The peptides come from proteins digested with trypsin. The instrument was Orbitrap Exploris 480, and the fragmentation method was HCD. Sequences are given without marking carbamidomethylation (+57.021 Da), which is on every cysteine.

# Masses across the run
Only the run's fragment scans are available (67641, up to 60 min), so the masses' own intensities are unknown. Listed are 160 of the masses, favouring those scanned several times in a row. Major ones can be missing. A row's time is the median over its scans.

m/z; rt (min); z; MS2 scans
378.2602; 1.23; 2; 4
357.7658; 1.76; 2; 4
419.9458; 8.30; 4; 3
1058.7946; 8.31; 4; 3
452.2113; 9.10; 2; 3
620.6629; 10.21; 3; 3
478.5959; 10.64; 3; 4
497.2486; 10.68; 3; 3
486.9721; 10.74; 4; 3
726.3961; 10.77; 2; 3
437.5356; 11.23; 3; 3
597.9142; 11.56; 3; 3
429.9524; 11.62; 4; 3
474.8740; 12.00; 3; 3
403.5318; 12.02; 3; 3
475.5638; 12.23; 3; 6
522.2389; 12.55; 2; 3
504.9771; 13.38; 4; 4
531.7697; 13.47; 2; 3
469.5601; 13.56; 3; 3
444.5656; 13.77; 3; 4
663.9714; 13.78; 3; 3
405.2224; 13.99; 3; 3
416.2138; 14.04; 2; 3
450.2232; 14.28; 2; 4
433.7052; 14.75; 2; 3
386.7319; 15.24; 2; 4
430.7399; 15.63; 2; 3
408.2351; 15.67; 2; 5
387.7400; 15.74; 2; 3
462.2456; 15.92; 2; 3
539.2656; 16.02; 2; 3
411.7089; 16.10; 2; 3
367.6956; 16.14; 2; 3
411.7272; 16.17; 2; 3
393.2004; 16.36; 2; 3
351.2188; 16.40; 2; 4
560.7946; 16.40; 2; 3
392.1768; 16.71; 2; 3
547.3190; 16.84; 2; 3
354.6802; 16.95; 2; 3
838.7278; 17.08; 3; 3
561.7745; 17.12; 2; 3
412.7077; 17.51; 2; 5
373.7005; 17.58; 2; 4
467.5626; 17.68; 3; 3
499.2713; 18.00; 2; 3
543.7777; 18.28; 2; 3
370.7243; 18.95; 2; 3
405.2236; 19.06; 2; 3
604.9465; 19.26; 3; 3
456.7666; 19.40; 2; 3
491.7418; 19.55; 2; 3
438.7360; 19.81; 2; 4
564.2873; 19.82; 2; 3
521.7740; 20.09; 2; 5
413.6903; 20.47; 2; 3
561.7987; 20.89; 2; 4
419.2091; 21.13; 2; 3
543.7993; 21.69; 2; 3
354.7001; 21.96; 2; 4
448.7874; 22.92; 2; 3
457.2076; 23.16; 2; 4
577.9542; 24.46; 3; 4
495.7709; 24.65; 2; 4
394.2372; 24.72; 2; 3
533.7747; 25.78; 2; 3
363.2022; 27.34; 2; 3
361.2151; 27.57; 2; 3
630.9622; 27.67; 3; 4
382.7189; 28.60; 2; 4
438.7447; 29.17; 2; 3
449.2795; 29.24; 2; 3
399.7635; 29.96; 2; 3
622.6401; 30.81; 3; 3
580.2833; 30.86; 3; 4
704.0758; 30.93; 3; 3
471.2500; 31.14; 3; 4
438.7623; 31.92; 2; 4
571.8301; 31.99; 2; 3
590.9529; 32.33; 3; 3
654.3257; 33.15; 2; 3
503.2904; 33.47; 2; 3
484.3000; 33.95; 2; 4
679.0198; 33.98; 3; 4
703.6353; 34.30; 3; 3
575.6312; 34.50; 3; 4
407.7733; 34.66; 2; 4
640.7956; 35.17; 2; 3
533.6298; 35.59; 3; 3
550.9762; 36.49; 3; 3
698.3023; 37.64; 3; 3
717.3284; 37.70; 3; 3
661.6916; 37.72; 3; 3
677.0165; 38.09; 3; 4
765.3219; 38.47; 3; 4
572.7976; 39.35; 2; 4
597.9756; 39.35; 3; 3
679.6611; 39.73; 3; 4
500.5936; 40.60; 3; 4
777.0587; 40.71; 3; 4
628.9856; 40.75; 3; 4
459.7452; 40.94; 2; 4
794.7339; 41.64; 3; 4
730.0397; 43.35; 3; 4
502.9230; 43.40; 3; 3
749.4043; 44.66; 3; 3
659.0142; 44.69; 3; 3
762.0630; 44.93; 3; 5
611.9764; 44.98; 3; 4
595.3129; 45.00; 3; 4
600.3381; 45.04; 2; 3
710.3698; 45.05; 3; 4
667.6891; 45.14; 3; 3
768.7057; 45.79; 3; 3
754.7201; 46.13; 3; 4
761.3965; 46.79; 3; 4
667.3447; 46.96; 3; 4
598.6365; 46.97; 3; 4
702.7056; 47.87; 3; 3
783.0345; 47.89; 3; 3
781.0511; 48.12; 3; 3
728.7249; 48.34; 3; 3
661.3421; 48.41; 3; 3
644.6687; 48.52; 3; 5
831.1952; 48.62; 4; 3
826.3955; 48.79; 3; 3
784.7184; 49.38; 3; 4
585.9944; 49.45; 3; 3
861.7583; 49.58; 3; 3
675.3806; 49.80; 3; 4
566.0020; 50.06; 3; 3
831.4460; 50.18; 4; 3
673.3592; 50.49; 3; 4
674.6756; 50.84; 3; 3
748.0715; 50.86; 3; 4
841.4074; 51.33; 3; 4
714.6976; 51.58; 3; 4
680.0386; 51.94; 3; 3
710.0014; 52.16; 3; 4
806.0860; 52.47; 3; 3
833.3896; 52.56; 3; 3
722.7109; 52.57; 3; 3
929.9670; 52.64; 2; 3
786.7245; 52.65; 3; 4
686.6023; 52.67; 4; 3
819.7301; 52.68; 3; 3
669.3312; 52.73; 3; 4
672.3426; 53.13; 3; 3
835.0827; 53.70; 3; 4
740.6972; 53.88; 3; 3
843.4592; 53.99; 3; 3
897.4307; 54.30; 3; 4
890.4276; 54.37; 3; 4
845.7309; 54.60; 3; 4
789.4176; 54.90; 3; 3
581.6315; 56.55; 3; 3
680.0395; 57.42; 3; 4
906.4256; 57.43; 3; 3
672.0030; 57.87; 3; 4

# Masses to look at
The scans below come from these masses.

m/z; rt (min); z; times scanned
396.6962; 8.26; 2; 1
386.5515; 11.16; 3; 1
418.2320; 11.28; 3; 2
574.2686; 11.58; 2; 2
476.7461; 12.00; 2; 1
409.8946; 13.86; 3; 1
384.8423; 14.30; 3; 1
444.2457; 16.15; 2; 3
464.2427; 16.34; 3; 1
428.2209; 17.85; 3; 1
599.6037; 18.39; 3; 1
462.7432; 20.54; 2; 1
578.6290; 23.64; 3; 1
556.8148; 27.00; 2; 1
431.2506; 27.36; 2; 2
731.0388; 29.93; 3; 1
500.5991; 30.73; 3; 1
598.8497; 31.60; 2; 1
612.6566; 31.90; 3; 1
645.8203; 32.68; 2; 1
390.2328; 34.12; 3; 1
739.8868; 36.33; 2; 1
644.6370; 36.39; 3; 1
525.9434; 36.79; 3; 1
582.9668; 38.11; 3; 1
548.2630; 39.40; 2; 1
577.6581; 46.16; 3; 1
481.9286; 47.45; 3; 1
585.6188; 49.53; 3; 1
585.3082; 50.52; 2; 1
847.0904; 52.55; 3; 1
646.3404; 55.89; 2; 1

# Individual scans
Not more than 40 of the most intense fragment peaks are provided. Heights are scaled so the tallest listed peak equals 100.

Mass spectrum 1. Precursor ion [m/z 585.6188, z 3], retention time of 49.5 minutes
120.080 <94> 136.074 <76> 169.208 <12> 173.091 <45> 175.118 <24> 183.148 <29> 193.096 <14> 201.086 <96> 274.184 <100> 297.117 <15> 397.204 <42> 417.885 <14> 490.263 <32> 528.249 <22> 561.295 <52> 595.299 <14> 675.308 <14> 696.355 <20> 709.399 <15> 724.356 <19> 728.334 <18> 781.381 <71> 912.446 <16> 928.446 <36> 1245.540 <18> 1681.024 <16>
Putative peptide: AEVPLGEMFGYATDVR
ID confidence: very high
Peak annotations: y(1) = 175.118 | y(2) = 274.184 | y(4) = 490.263 | y(5) = 561.295 | y(6) = 724.356 | y(7) = 781.381 | y(8) = 928.446 | y(11) = 1245.540 | y(13)(2+) = 728.334 | b(2) = 201.086 | b(4) = 397.204 | b(7) = 696.355 | a(2) = 173.091 | int PLGEM = 528.249 | int PLGEMF = 675.308 | imm. F = 120.080 | imm. Y = 136.074

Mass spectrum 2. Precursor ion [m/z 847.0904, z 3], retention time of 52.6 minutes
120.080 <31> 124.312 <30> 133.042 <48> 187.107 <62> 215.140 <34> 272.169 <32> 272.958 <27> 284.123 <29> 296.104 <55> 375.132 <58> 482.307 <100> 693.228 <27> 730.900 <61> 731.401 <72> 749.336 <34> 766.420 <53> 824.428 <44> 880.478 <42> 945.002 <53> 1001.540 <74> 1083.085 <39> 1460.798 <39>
Putative peptide: DVCYLEIDAPQGHDAFLIPIPR
ID confidence: high
Peak annotations: y(2) = 272.169 | y(4) = 482.307 | y(13) = 1460.798 | y(13)(2+) = 730.900 | y(14)(2+) = 766.420 | y(16)(2+) = 880.478 | y(17)(2+) = 945.002 | y(18)(2+) = 1001.540 | y(19)(2+) = 1083.085 | b(3) = 375.132 | a(2) = 187.107 | int DAP = 284.123 | imm. F = 120.080 | imm. C(cam) = 133.042 | y(13)(2+)+i = 731.401

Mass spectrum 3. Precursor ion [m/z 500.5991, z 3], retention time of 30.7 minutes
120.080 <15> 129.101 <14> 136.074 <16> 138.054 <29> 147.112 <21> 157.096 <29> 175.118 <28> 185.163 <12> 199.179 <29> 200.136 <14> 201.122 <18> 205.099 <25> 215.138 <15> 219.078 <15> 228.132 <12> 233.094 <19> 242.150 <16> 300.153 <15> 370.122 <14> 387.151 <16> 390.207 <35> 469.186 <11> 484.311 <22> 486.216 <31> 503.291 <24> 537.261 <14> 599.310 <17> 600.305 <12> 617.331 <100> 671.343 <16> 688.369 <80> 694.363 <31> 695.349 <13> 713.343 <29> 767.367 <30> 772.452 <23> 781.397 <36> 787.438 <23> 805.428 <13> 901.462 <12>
Putative peptide: QEEVINVANIQSR
ID confidence: very high
Peak annotations: y(1) = 175.118 | y(3) = 390.207 | y(4) = 503.291 | y(5) = 617.331 | y(6) = 688.369 | y(7) = 787.438 | b(3) = 387.151 | b(4) = 486.216 | b(6) = 713.343 | y(5)-17 = 600.305 | y(6)-17 = 671.343 | b(3)-17 = 370.122 | b(4)-17 = 469.186 | int IN-28 = 200.136 | int IN = 228.132 | int IQ = 242.150

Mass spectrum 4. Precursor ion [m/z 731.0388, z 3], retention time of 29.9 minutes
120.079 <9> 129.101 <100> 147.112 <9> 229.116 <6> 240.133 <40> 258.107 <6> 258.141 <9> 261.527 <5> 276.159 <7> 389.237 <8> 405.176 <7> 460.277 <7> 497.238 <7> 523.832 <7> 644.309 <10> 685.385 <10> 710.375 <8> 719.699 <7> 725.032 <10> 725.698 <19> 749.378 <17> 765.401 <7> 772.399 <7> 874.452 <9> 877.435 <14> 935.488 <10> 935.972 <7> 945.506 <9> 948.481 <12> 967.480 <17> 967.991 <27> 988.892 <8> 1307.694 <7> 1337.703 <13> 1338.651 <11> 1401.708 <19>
Putative peptide: EKGEAFKPLNEAQAM[Oxidation]AALEK
ID confidence: very high
Peak annotations: y(1) = 147.112 | y(2) = 276.159 | y(3) = 389.237 | y(4) = 460.277 | y(7) = 749.378 | y(8) = 877.435 | y(9) = 948.481 | y(13) = 1401.708 | y(14)(2+) = 765.401 | y(16)(2+) = 874.452 | y(18)(2+) = 967.480 | b(2) = 258.141 | y(1)-18 = 129.101 | y(7)-64 = 685.385 | y(13)-64 = 1337.703 | y(18)-64(2+) = 935.488 | b(2)-18 = 240.133 | b(5)-18 = 497.238 | b(6)-18 = 644.309 | b(7)-18 = 772.399 | parent-18(3+) = 725.032 | int GEA = 258.107 | int GEAF = 405.176 | imm. F = 120.079

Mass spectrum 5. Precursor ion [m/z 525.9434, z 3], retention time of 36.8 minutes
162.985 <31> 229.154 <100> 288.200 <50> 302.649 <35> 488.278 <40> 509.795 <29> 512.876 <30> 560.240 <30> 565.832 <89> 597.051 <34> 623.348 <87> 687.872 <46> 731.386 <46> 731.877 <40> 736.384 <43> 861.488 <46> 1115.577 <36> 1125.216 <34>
Putative peptide: NSEDLRPYLAEIR
ID confidence: very high
Peak annotations: y(2) = 288.200 | y(4) = 488.278 | y(7) = 861.488 | y(9)(2+) = 565.832 | y(10)(2+) = 623.348 | y(11)(2+) = 687.872 | y(12)(2+) = 731.386

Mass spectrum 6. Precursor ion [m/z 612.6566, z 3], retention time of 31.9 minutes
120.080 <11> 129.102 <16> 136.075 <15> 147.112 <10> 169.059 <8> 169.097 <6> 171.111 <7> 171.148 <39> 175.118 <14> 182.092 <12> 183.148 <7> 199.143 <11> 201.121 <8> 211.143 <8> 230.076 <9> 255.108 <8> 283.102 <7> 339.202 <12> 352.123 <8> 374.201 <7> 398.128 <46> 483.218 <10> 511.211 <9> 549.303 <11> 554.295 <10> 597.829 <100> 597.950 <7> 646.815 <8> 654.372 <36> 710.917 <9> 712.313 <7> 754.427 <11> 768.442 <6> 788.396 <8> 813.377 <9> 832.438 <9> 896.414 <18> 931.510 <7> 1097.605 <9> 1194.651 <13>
Putative peptide: EGGGDILPTELSHINKR
ID confidence: high
Peak annotations: y(1) = 175.118 | y(6) = 754.427 | y(9) = 1097.605 | y(9)(2+) = 549.303 | y(10) = 1194.651 | y(10)(2+) = 597.829 | y(11)(2+) = 654.372 | y(12)(2+) = 710.917 | b(2)-18 = 169.059 | b(4)-18 = 283.102 | b(5)-18 = 398.128 | b(6)-18 = 511.211 | int LP-28 = 183.148 | int LS = 201.121 | int LP = 211.143 | int GGD = 230.076

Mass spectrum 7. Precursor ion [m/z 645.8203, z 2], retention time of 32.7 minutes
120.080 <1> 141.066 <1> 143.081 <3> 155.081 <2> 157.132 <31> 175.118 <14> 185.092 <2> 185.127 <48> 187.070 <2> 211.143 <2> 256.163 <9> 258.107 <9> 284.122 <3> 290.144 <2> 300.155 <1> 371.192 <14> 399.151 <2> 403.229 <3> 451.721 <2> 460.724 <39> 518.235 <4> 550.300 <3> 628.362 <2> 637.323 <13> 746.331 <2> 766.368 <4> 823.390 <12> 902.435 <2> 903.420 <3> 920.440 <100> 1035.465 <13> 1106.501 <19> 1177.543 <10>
Putative peptide: not identified

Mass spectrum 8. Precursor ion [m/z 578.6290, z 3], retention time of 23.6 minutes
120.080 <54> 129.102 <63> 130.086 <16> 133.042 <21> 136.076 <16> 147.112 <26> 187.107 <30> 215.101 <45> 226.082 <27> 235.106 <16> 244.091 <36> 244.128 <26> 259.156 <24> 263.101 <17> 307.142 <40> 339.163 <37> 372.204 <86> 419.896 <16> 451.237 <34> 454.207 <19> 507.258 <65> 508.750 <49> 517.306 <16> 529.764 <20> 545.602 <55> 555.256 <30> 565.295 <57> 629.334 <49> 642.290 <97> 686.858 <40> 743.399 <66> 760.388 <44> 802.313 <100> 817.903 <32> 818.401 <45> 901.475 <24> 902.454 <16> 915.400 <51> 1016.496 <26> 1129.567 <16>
Putative peptide: VDFDKIDSAPEE[Methyl]KAR
ID confidence: low
Lower-ranked matches: VDFDKIDSAPEEK[Methyl]AR (very low)
Too few site-determining ions to place the modification firmly.
Peak annotations (first sequence): y(4) = 517.306 | y(4)(2+) = 259.156 | y(6) = 743.399 | y(6)(2+) = 372.204 | y(8) = 901.475 | y(8)(2+) = 451.237 | y(9) = 1016.496 | y(9)(2+) = 508.750 | y(10) = 1129.567 | y(10)(2+) = 565.295 | y(11)(2+) = 629.334 | y(12)(2+) = 686.858 | y(13)(2+) = 760.388 | y(13)(3+) = 507.258 | y(14)(2+) = 817.903 | y(14)(3+) = 545.602 | b(2) = 215.101 | a(2) = 187.107 | int DF-28 = 235.106 | int DK = 244.128 | int DF = 263.101 | imm. F = 120.080 | y(14)(2+)+i = 818.401

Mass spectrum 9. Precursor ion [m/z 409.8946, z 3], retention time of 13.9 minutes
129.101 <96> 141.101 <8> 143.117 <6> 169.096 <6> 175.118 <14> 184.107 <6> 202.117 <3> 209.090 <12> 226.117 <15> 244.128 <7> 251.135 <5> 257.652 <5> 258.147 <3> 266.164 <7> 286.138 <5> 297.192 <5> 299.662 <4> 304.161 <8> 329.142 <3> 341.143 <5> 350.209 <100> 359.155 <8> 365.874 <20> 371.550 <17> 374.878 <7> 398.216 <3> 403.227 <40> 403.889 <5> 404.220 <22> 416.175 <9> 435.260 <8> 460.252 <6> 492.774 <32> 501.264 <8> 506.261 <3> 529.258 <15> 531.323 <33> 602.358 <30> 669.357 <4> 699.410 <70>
Putative peptide: N[Deamidated]KDGIPAKVER
ID confidence: very high
Peak annotations: y(1) = 175.118 | y(2) = 304.161 | y(3) = 403.227 | y(3)(2+) = 202.117 | y(4) = 531.323 | y(4)(2+) = 266.164 | y(5) = 602.358 | y(6) = 699.410 | y(6)(2+) = 350.209 | y(8)(2+) = 435.260 | y(9)(2+) = 492.774 | y(10)(3+) = 371.550 | b(2) = 244.128 | b(3) = 359.155 | b(4) = 416.175 | b(5) = 529.258 | y(4)-17(2+) = 257.652 | b(2)-18 = 226.117 | b(3)-18 = 341.143 | a(5) = 501.264 | parent-18(3+) = 403.889 | parent-17(3+) = 404.220 | int PA-28 = 141.101 | int PA = 169.096 | int DGI = 286.138 | int PAK = 297.192

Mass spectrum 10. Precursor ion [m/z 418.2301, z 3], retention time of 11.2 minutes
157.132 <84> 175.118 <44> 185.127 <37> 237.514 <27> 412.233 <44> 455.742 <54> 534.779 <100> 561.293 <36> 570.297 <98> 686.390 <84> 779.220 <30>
Putative peptide: LASASHQQALAR
ID confidence: very high
Peak annotations: y(1) = 175.118 | y(6) = 686.390 | y(8)(2+) = 455.742 | y(10)(2+) = 534.779 | y(11)(2+) = 570.297 | b(2) = 185.127 | y(11)-18(2+) = 561.293 | a(2) = 157.132

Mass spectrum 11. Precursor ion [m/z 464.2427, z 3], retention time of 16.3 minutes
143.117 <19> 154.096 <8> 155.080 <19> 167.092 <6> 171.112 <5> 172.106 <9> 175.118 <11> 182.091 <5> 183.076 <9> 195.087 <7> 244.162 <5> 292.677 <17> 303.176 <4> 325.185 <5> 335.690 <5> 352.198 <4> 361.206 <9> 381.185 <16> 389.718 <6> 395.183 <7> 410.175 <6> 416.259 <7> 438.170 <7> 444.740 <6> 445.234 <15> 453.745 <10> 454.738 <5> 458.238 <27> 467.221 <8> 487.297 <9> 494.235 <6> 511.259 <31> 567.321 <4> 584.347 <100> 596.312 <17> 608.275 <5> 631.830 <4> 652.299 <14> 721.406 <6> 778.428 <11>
Putative peptide: QAGLDQGHPALQR
ID confidence: very high
Peak annotations: y(1) = 175.118 | y(2) = 303.176 | y(3) = 416.259 | y(4) = 487.297 | y(5) = 584.347 | y(5)(2+) = 292.677 | y(6) = 721.406 | y(6)(2+) = 361.206 | y(7) = 778.428 | y(7)(2+) = 389.718 | y(8)(2+) = 453.745 | y(9)(2+) = 511.259 | y(11)(2+) = 596.312 | y(12)(2+) = 631.830 | y(5)-17 = 567.321 | y(8)-17(2+) = 445.234 | b(2)-18 = 182.091 | b(2)-17 = 183.076 | b(4)-18 = 352.198 | b(5)-18 = 467.221 | b(7)-18 = 652.299 | b(8)-18(2+) = 395.183 | a(2) = 172.106 | parent-18(3+) = 458.238 | int GL-28 = 143.117 | int GH-28 = 167.092 | int GL = 171.112 | int GH = 195.087 | int DQGH = 438.170

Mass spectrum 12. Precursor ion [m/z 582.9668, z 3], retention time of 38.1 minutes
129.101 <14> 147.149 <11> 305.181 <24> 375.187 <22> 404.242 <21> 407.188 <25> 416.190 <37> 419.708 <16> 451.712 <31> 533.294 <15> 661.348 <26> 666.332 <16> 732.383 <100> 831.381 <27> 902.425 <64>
Putative peptide: AGIHGFTM[Oxidation]ALAQEVASK
ID confidence: high
Peak annotations: y(3) = 305.181 | y(5) = 533.294 | y(6) = 661.348 | y(7) = 732.383 | b(8) = 831.381 | b(8)(2+) = 416.190 | b(9) = 902.425 | b(9)(2+) = 451.712 | y(1)-18 = 129.101 | b(7)-18 = 666.332 | b(8)-18(2+) = 407.188

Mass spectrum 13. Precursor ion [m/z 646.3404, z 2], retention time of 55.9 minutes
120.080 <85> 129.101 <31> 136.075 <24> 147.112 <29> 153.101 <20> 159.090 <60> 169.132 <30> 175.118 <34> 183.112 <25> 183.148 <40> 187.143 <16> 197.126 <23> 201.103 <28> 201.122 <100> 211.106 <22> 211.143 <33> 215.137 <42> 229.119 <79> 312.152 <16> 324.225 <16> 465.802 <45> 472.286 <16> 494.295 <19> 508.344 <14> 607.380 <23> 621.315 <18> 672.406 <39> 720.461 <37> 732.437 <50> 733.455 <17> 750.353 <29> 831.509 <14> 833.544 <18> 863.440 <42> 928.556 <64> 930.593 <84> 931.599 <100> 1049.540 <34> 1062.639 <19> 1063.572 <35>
Putative peptide: ELSVLEMLMAR
ID confidence: high
Peak annotations: y(1) = 175.118 | y(5) = 621.315 | y(6) = 750.353 | y(7) = 863.440 | y(9) = 1049.540 | b(3)-18 = 312.152 | a(2) = 215.137

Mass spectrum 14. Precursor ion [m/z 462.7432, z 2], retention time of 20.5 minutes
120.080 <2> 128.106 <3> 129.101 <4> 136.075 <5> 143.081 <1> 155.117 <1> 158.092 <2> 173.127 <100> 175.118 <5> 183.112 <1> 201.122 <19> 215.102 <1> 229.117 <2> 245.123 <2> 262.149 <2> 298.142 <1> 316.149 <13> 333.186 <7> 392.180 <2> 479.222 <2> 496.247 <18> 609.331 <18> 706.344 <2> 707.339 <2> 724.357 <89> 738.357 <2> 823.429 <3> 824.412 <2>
Putative peptide: TVDLYASR
ID confidence: very high
Peak annotations: y(1) = 175.118 | y(2) = 262.149 | y(3) = 333.186 | y(4) = 496.247 | y(5) = 609.331 | y(6) = 724.357 | y(7) = 823.429 | b(2) = 201.122 | b(3) = 316.149 | y(1)-17 = 158.092 | y(2)-17 = 245.123 | y(4)-17 = 479.222 | y(6)-18 = 706.344 | b(2)-18 = 183.112 | a(2) = 173.127 | int VD = 215.102 | int DL = 229.117 | int DLY = 392.180 | imm. Y = 136.075

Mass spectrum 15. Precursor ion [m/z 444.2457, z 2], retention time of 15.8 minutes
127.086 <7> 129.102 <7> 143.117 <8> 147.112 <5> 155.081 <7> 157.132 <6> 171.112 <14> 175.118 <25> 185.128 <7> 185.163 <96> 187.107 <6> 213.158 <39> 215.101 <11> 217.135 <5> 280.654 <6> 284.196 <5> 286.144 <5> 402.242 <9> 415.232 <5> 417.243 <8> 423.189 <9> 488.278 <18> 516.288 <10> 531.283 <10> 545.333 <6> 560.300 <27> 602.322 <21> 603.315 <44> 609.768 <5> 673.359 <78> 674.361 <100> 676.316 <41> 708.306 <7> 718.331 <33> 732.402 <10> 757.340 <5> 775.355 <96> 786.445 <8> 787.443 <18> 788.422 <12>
Putative peptide: unknown

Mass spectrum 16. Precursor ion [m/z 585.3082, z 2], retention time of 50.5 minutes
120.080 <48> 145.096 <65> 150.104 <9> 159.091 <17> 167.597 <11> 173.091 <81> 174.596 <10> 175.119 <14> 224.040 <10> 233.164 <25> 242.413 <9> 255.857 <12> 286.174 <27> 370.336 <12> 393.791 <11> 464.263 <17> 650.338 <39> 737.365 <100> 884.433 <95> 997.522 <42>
Putative peptide: TALFSWAFAR
ID confidence: very high
Peak annotations: y(1) = 175.119 | y(4) = 464.263 | y(5) = 650.338 | y(6) = 737.365 | y(7) = 884.433 | y(8) = 997.522 | b(2) = 173.091 | b(3) = 286.174 | a(2) = 145.096 | imm. F = 120.080 | imm. W = 159.091

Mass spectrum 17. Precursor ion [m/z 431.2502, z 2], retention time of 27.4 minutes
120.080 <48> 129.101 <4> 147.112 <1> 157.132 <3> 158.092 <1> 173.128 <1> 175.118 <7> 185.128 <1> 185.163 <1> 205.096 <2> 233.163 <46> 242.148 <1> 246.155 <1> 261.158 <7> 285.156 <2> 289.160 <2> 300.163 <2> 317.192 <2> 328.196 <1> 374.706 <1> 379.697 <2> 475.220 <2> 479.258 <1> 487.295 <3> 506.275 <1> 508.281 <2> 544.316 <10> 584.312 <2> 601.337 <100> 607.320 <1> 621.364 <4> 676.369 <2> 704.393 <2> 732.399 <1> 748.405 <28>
Putative peptide: LFGGGLAAR
ID confidence: very high
Peak annotations: y(1) = 175.118 | y(2) = 246.155 | y(3) = 317.192 | y(5) = 487.295 | y(6) = 544.316 | y(7) = 601.337 | y(8) = 748.405 | y(8)(2+) = 374.706 | b(2) = 261.158 | y(1)-17 = 158.092 | y(3)-17 = 300.163 | y(7)-17 = 584.312 | a(2) = 233.163 | int LA-28 = 157.132 | int LA = 185.128 | int FG = 205.096 | int GLA = 242.148 | int GGGL = 285.156 | imm. F = 120.080

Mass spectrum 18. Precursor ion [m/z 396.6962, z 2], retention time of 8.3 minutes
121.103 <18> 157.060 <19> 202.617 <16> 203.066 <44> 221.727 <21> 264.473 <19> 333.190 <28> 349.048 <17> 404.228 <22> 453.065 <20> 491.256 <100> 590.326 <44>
Putative peptide: SDVSAGTR
ID confidence: very high
Peak annotations: y(3) = 333.190 | y(4) = 404.228 | y(4)(2+) = 202.617 | y(5) = 491.256 | y(6) = 590.326 | b(2) = 203.066

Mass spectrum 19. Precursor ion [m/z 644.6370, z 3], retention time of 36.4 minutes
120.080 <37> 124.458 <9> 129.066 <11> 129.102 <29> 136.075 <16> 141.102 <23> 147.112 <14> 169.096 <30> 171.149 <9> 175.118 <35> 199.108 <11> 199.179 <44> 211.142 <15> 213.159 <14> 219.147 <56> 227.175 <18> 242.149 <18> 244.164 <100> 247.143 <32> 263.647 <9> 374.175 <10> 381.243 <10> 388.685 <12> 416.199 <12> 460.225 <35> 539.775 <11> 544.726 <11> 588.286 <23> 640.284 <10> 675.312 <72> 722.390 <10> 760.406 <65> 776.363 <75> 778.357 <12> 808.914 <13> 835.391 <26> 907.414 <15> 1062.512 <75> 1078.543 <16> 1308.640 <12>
Putative peptide: FVLQYATDSMTSQNNGR
ID confidence: very high
Peak annotations: y(1) = 175.118 | y(4) = 460.225 | y(5) = 588.286 | y(6) = 675.312 | y(7) = 776.363 | y(7)(2+) = 388.685 | b(2) = 247.143 | b(6) = 722.390 | a(2) = 219.147 | imm. F = 120.080 | imm. Y = 136.075

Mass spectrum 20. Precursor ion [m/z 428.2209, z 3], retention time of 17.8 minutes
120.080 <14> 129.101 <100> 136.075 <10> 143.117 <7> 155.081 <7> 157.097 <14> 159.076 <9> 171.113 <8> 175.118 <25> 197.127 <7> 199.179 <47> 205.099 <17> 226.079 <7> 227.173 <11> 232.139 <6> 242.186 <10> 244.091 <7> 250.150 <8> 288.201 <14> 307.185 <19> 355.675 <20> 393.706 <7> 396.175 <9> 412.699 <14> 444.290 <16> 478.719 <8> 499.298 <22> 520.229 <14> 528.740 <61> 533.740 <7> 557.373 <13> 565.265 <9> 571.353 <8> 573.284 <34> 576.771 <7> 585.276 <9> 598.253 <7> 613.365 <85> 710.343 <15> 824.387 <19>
Putative peptide: IITMNHGFHGR
ID confidence: very high
Peak annotations: y(1) = 175.118 | y(2) = 232.139 | y(5) = 573.284 | y(6) = 710.343 | y(6)(2+) = 355.675 | y(7) = 824.387 | y(7)(2+) = 412.699 | y(9)(2+) = 528.740 | y(10)(2+) = 585.276 | b(2) = 227.173 | y(9)-17(2+) = 520.229 | y(10)-17(2+) = 576.771 | a(2) = 199.179 | imm. F = 120.080

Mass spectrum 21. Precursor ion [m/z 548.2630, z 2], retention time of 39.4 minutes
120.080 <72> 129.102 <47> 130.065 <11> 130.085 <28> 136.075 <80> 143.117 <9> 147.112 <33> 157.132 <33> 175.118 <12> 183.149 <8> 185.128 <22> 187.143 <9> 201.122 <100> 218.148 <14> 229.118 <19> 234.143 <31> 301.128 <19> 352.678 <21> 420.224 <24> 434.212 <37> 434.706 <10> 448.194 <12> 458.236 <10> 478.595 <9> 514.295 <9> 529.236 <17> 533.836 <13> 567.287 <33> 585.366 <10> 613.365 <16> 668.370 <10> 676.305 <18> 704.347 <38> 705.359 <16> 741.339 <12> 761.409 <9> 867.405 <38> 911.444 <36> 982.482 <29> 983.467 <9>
Putative peptide: DLYHFWSK
ID confidence: high
Peak annotations: y(1) = 147.112 | y(2) = 234.143 | y(3) = 420.224 | y(4) = 567.287 | y(5) = 704.347 | y(5)(2+) = 352.678 | y(6) = 867.405 | y(6)(2+) = 434.212 | b(2) = 229.118 | b(4) = 529.236 | b(5) = 676.305 | y(1)-18 = 129.102 | y(1)-17 = 130.085 | a(2) = 201.122 | int YH = 301.128 | int YHF = 448.194 | imm. F = 120.080 | imm. Y = 136.075

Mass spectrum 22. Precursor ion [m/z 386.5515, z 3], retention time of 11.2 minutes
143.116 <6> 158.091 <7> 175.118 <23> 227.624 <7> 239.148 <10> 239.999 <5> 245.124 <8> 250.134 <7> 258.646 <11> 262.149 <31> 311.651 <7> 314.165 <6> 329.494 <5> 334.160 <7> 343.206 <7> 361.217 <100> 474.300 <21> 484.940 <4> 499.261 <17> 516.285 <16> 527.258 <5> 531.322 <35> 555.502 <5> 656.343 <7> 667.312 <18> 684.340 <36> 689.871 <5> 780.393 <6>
Putative peptide: VRENQGIVSR
ID confidence: very high
Peak annotations: y(1) = 175.118 | y(2) = 262.149 | y(3) = 361.217 | y(4) = 474.300 | y(5) = 531.322 | b(4) = 499.261 | b(4)(2+) = 250.134 | b(5)(2+) = 314.165 | b(6) = 684.340 | y(1)-17 = 158.091 | y(2)-17 = 245.124 | y(3)-18 = 343.206 | b(2)-17 = 239.148 | b(6)-17 = 667.312 | b(6)-17(2+) = 334.160 | b(7)-17 = 780.393 | a(6) = 656.343

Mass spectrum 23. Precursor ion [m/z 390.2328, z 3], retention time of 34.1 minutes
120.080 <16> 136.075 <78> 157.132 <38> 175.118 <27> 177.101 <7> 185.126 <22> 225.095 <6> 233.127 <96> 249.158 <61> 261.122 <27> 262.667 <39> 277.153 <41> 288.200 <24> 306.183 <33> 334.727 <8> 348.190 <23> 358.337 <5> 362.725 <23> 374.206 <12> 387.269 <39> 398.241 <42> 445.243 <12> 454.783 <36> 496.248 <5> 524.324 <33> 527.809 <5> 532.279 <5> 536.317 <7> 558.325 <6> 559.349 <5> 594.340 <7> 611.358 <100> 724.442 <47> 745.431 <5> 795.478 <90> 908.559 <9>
Putative peptide: PYLAISHVLR
ID confidence: very high
Peak annotations: y(1) = 175.118 | y(2) = 288.200 | y(3) = 387.269 | y(4) = 524.324 | y(4)(2+) = 262.667 | y(5) = 611.358 | y(5)(2+) = 306.183 | y(6) = 724.442 | y(6)(2+) = 362.725 | y(7) = 795.478 | y(7)(2+) = 398.241 | y(8) = 908.559 | y(8)(2+) = 454.783 | y(9)(2+) = 536.317 | b(2) = 261.122 | b(3) = 374.206 | b(4) = 445.243 | b(5) = 558.325 | y(9)-17(2+) = 527.809 | a(2) = 233.127 | int LA-28 = 157.132 | int LA = 185.126 | int SH = 225.095 | int YL-28 = 249.158 | int YL = 277.153 | int YLA = 348.190 | imm. Y = 136.075

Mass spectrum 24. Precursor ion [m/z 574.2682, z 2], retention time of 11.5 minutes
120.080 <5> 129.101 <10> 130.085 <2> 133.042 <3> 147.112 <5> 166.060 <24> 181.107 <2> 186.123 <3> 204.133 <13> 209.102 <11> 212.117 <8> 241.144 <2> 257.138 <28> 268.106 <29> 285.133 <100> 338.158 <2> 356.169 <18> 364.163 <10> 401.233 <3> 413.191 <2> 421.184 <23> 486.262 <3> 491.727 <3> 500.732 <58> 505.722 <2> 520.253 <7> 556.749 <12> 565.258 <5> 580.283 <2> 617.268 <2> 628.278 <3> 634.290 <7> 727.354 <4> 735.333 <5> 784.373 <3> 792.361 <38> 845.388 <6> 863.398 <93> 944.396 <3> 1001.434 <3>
Putative peptide: FHAGTNVGCGK
ID confidence: very high
Peak annotations: y(1) = 147.112 | y(2) = 204.133 | y(3) = 364.163 | y(4) = 421.184 | y(5) = 520.253 | y(6) = 634.290 | y(7) = 735.333 | y(8) = 792.361 | y(9) = 863.398 | y(10)(2+) = 500.732 | b(2) = 285.133 | b(3) = 356.169 | b(4) = 413.191 | b(6) = 628.278 | b(7) = 727.354 | b(8) = 784.373 | b(9) = 944.396 | y(1)-18 = 129.101 | y(1)-17 = 130.085 | y(2)-18 = 186.123 | y(6)-17 = 617.268 | y(9)-18 = 845.388 | y(10)-18(2+) = 491.727 | b(3)-18 = 338.158 | a(2) = 257.138 | parent-18(2+) = 565.258 | int HA-28 = 181.107 | int HA = 209.102 | imm. F = 120.080 | imm. C(cam) = 133.042

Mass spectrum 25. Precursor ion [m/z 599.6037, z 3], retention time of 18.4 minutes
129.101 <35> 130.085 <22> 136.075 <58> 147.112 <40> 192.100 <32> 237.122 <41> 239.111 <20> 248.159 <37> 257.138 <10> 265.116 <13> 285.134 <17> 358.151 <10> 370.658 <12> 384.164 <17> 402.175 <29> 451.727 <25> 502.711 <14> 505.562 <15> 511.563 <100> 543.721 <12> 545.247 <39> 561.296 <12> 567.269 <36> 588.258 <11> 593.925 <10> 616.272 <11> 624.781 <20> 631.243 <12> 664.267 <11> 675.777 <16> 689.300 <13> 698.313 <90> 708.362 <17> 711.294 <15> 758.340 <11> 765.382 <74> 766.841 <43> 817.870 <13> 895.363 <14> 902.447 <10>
Putative peptide: YTHFDSGSHGFNAQTK
ID confidence: very high
Peak annotations: y(1) = 147.112 | y(2) = 248.159 | y(5) = 561.296 | y(6) = 708.362 | y(7) = 765.382 | y(8) = 902.447 | y(8)(2+) = 451.727 | y(11)(2+) = 567.269 | y(12)(2+) = 624.781 | y(13)(2+) = 698.313 | y(14)(2+) = 766.841 | y(14)(3+) = 511.563 | y(15)(3+) = 545.247 | b(2) = 265.116 | b(3) = 402.175 | b(5) = 664.267 | b(8) = 895.363 | b(12)(2+) = 675.777 | b(13)(2+) = 711.294 | y(1)-18 = 129.101 | y(1)-17 = 130.085 | y(12)-17(2+) = 616.272 | y(13)-18(2+) = 689.300 | y(14)-17(2+) = 758.340 | b(3)-18 = 384.164 | a(2) = 237.122 | parent-17(3+) = 593.925 | int TH = 239.111 | int HF-28 = 257.138 | int HF = 285.134 | imm. Y = 136.075

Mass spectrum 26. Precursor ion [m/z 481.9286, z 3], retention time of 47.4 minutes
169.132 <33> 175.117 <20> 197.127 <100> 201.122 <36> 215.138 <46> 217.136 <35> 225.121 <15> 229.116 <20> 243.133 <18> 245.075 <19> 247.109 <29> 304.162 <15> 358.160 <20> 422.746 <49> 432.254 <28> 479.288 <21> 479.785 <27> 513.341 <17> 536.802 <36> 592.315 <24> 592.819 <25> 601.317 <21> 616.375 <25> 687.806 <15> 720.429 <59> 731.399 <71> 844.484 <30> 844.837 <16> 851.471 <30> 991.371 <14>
Putative peptide: ELEDLLDALKER
ID confidence: very high
Peak annotations: y(1) = 175.117 | y(2) = 304.162 | y(3) = 432.254 | y(5) = 616.375 | y(6) = 731.399 | y(7) = 844.484 | y(7)(2+) = 422.746 | y(8)(2+) = 479.288 | y(9)(2+) = 536.802 | y(10)(2+) = 601.317 | b(2) = 243.133 | y(10)-18(2+) = 592.315 | b(2)-18 = 225.121 | a(2) = 215.138 | int DL-28 = 201.122 | int DL = 229.116 | int ED = 245.075 | int LED = 358.160 | y(10)-18(2+)+i = 592.819

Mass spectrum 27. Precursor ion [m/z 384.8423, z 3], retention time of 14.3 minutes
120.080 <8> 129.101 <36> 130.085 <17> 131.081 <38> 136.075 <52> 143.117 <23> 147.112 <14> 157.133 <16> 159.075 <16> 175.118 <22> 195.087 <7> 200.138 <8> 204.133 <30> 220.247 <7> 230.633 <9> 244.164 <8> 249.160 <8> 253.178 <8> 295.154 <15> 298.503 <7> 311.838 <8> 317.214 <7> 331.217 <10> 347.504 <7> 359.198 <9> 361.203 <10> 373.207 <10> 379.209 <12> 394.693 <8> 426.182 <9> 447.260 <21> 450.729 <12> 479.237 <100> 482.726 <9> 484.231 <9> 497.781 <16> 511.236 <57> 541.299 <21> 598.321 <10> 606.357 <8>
Putative peptide: MGIM[Oxidation]DEERR
ID confidence: very high
Peak annotations: y(1) = 175.118 | y(2) = 331.217 | y(3)(2+) = 230.633 | y(4)(2+) = 295.154 | y(6)(2+) = 426.182 | y(7)(2+) = 482.726 | y(8)(2+) = 511.236 | y(7)-64(2+) = 450.729 | y(8)-64(2+) = 479.237

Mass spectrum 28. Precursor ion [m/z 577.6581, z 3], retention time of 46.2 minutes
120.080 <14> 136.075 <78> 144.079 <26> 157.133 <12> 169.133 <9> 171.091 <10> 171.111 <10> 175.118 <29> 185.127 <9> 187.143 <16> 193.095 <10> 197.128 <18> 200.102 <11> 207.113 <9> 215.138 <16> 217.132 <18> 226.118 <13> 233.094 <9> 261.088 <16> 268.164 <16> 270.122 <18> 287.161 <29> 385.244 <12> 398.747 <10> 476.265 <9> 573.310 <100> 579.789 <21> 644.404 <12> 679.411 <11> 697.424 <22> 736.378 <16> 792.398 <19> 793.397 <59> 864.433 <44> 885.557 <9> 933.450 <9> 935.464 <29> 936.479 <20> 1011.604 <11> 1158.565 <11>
Putative peptide: LTAVLAQVAAGYPVMAR
ID confidence: very high
Peak annotations: y(1) = 175.118 | y(4) = 476.265 | y(5) = 573.310 | y(5)(2+) = 287.161 | y(6) = 736.378 | y(7) = 793.397 | y(8) = 864.433 | y(9) = 935.464 | b(2) = 215.138 | b(4) = 385.244 | b(7) = 697.424 | b(2)-18 = 197.128 | b(3)-18 = 268.164 | b(7)-18 = 679.411 | a(2) = 187.143 | int LA-28 = 157.133 | int AV = 171.111 | int LA = 185.127 | int AQ = 200.102 | imm. Y = 136.075

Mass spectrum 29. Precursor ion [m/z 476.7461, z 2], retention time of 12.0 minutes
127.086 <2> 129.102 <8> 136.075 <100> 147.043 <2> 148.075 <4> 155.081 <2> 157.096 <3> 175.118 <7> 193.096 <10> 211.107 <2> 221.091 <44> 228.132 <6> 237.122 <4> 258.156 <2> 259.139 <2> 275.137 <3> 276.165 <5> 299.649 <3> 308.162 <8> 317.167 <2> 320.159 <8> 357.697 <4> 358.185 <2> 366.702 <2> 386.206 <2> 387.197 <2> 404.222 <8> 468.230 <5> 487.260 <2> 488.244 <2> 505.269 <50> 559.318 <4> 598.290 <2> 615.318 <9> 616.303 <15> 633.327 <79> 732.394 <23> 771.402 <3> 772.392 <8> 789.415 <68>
Putative peptide: YGVQTQTR
ID confidence: very high
Peak annotations: y(1) = 175.118 | y(2) = 276.165 | y(3) = 404.222 | y(4) = 505.269 | y(5) = 633.327 | y(5)(2+) = 317.167 | y(6) = 732.394 | y(6)(2+) = 366.702 | y(7) = 789.415 | b(2) = 221.091 | b(3) = 320.159 | y(2)-18 = 258.156 | y(2)-17 = 259.139 | y(3)-17 = 387.197 | y(4)-18 = 487.260 | y(4)-17 = 488.244 | y(5)-18 = 615.318 | y(5)-17 = 616.303 | y(5)-18(2+) = 308.162 | y(6)-18(2+) = 357.697 | y(6)-17(2+) = 358.185 | y(7)-18 = 771.402 | y(7)-17 = 772.392 | y(7)-18(2+) = 386.206 | a(2) = 193.096 | parent-17(2+) = 468.230 | int GV-28 = 129.102 | int GV = 157.096 | int VQ = 228.132 | imm. Y = 136.075

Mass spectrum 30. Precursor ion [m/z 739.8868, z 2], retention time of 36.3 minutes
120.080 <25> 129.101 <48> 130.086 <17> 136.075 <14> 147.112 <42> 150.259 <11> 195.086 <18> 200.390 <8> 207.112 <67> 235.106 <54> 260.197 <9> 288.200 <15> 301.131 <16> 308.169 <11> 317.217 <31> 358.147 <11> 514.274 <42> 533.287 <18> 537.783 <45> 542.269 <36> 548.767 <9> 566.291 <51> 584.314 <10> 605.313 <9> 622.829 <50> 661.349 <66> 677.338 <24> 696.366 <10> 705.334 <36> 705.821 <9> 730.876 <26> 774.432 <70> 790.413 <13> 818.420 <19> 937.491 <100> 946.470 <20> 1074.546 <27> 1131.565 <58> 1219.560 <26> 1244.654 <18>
Putative peptide: SFLGHYIGASEGLK
ID confidence: very high
Peak annotations: y(1) = 147.112 | y(2) = 260.197 | y(3) = 317.217 | y(5) = 533.287 | y(7) = 661.349 | y(8) = 774.432 | y(9) = 937.491 | y(10) = 1074.546 | y(10)(2+) = 537.783 | y(11) = 1131.565 | y(11)(2+) = 566.291 | y(12) = 1244.654 | y(12)(2+) = 622.829 | y(13)(2+) = 696.366 | b(2) = 235.106 | b(5) = 542.269 | b(6) = 705.334 | b(7) = 818.420 | b(9) = 946.470 | b(12) = 1219.560 | y(1)-18 = 129.101 | y(1)-17 = 130.086 | a(2) = 207.112 | a(5) = 514.274 | a(6) = 677.338 | parent-18(2+) = 730.876 | int GH = 195.086 | int LGH = 308.169 | int GHY = 358.147 | imm. F = 120.080 | imm. Y = 136.075

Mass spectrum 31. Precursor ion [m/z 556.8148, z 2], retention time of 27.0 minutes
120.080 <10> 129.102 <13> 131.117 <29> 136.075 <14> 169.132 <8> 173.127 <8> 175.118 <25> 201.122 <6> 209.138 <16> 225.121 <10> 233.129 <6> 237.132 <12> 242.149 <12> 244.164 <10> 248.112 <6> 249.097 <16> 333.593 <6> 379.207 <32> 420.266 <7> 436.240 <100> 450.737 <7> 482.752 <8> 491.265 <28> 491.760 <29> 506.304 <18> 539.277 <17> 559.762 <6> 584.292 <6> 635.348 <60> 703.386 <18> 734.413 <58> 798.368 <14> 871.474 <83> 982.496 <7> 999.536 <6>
Putative peptide: IQHVEAFLR
ID confidence: very high
Peak annotations: y(1) = 175.118 | y(4) = 506.304 | y(5) = 635.348 | y(6) = 734.413 | y(7) = 871.474 | y(7)(2+) = 436.240 | y(8) = 999.536 | b(2) = 242.149 | b(3) = 379.207 | y(8)-18(2+) = 491.265 | y(8)-17(2+) = 491.760 | b(2)-17 = 225.121 | int HV-28 = 209.138 | int HV = 237.132 | imm. F = 120.080

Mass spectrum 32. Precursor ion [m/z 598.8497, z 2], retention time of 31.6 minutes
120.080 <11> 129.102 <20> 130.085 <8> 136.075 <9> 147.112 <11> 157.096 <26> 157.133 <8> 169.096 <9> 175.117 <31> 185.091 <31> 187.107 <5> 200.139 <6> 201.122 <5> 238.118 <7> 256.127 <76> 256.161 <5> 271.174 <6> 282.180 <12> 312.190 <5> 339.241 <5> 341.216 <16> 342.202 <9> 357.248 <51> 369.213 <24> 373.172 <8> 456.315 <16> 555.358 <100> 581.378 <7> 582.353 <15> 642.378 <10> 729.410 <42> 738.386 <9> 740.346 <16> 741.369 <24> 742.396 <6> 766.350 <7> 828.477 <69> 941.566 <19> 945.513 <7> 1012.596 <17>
Putative peptide: SPAIVSADVPLK
ID confidence: very high
Peak annotations: y(1) = 147.112 | y(3) = 357.248 | y(4) = 456.315 | y(6) = 642.378 | y(7) = 729.410 | y(8) = 828.477 | y(9) = 941.566 | y(10) = 1012.596 | b(2) = 185.091 | b(3) = 256.127 | b(4) = 369.213 | b(8) = 741.369 | y(1)-18 = 129.102 | y(1)-17 = 130.085 | b(3)-18 = 238.118 | a(2) = 157.096 | a(4) = 341.216 | int PA = 169.096 | int VS = 187.107 | int PAI = 282.180 | int VSAD = 373.172

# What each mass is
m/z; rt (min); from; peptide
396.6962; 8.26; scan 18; SDVSAGTR
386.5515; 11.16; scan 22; VRENQGIVSR
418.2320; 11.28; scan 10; LASASHQQALAR
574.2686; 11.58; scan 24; FHAGTNVGCGK
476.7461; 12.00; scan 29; YGVQTQTR
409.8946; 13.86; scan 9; N[Deamidated]KDGIPAKVER
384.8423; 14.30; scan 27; MGIM[Oxidation]DEERR
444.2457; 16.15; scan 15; unknown
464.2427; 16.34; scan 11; QAGLDQGHPALQR
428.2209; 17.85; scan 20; IITMNHGFHGR
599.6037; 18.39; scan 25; YTHFDSGSHGFNAQTK
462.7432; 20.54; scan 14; TVDLYASR
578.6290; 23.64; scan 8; VDFDKIDSAPEE[Methyl]KAR (site uncertain)
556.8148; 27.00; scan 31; IQHVEAFLR
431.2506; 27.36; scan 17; LFGGGLAAR
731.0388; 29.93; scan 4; EKGEAFKPLNEAQAM[Oxidation]AALEK
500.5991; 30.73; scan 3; QEEVINVANIQSR
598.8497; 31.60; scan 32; SPAIVSADVPLK
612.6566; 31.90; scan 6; EGGGDILPTELSHINKR
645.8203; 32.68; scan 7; unknown
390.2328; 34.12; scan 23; PYLAISHVLR
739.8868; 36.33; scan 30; SFLGHYIGASEGLK
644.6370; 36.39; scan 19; FVLQYATDSMTSQNNGR
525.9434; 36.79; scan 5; NSEDLRPYLAEIR
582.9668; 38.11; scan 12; AGIHGFTM[Oxidation]ALAQEVASK
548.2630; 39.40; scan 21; DLYHFWSK
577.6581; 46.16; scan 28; LTAVLAQVAAGYPVMAR
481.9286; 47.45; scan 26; ELEDLLDALKER
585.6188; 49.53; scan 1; AEVPLGEMFGYATDVR
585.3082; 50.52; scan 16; TALFSWAFAR
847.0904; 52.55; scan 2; DVCYLEIDAPQGHDAFLIPIPR
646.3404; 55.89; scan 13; ELSVLEMLMAR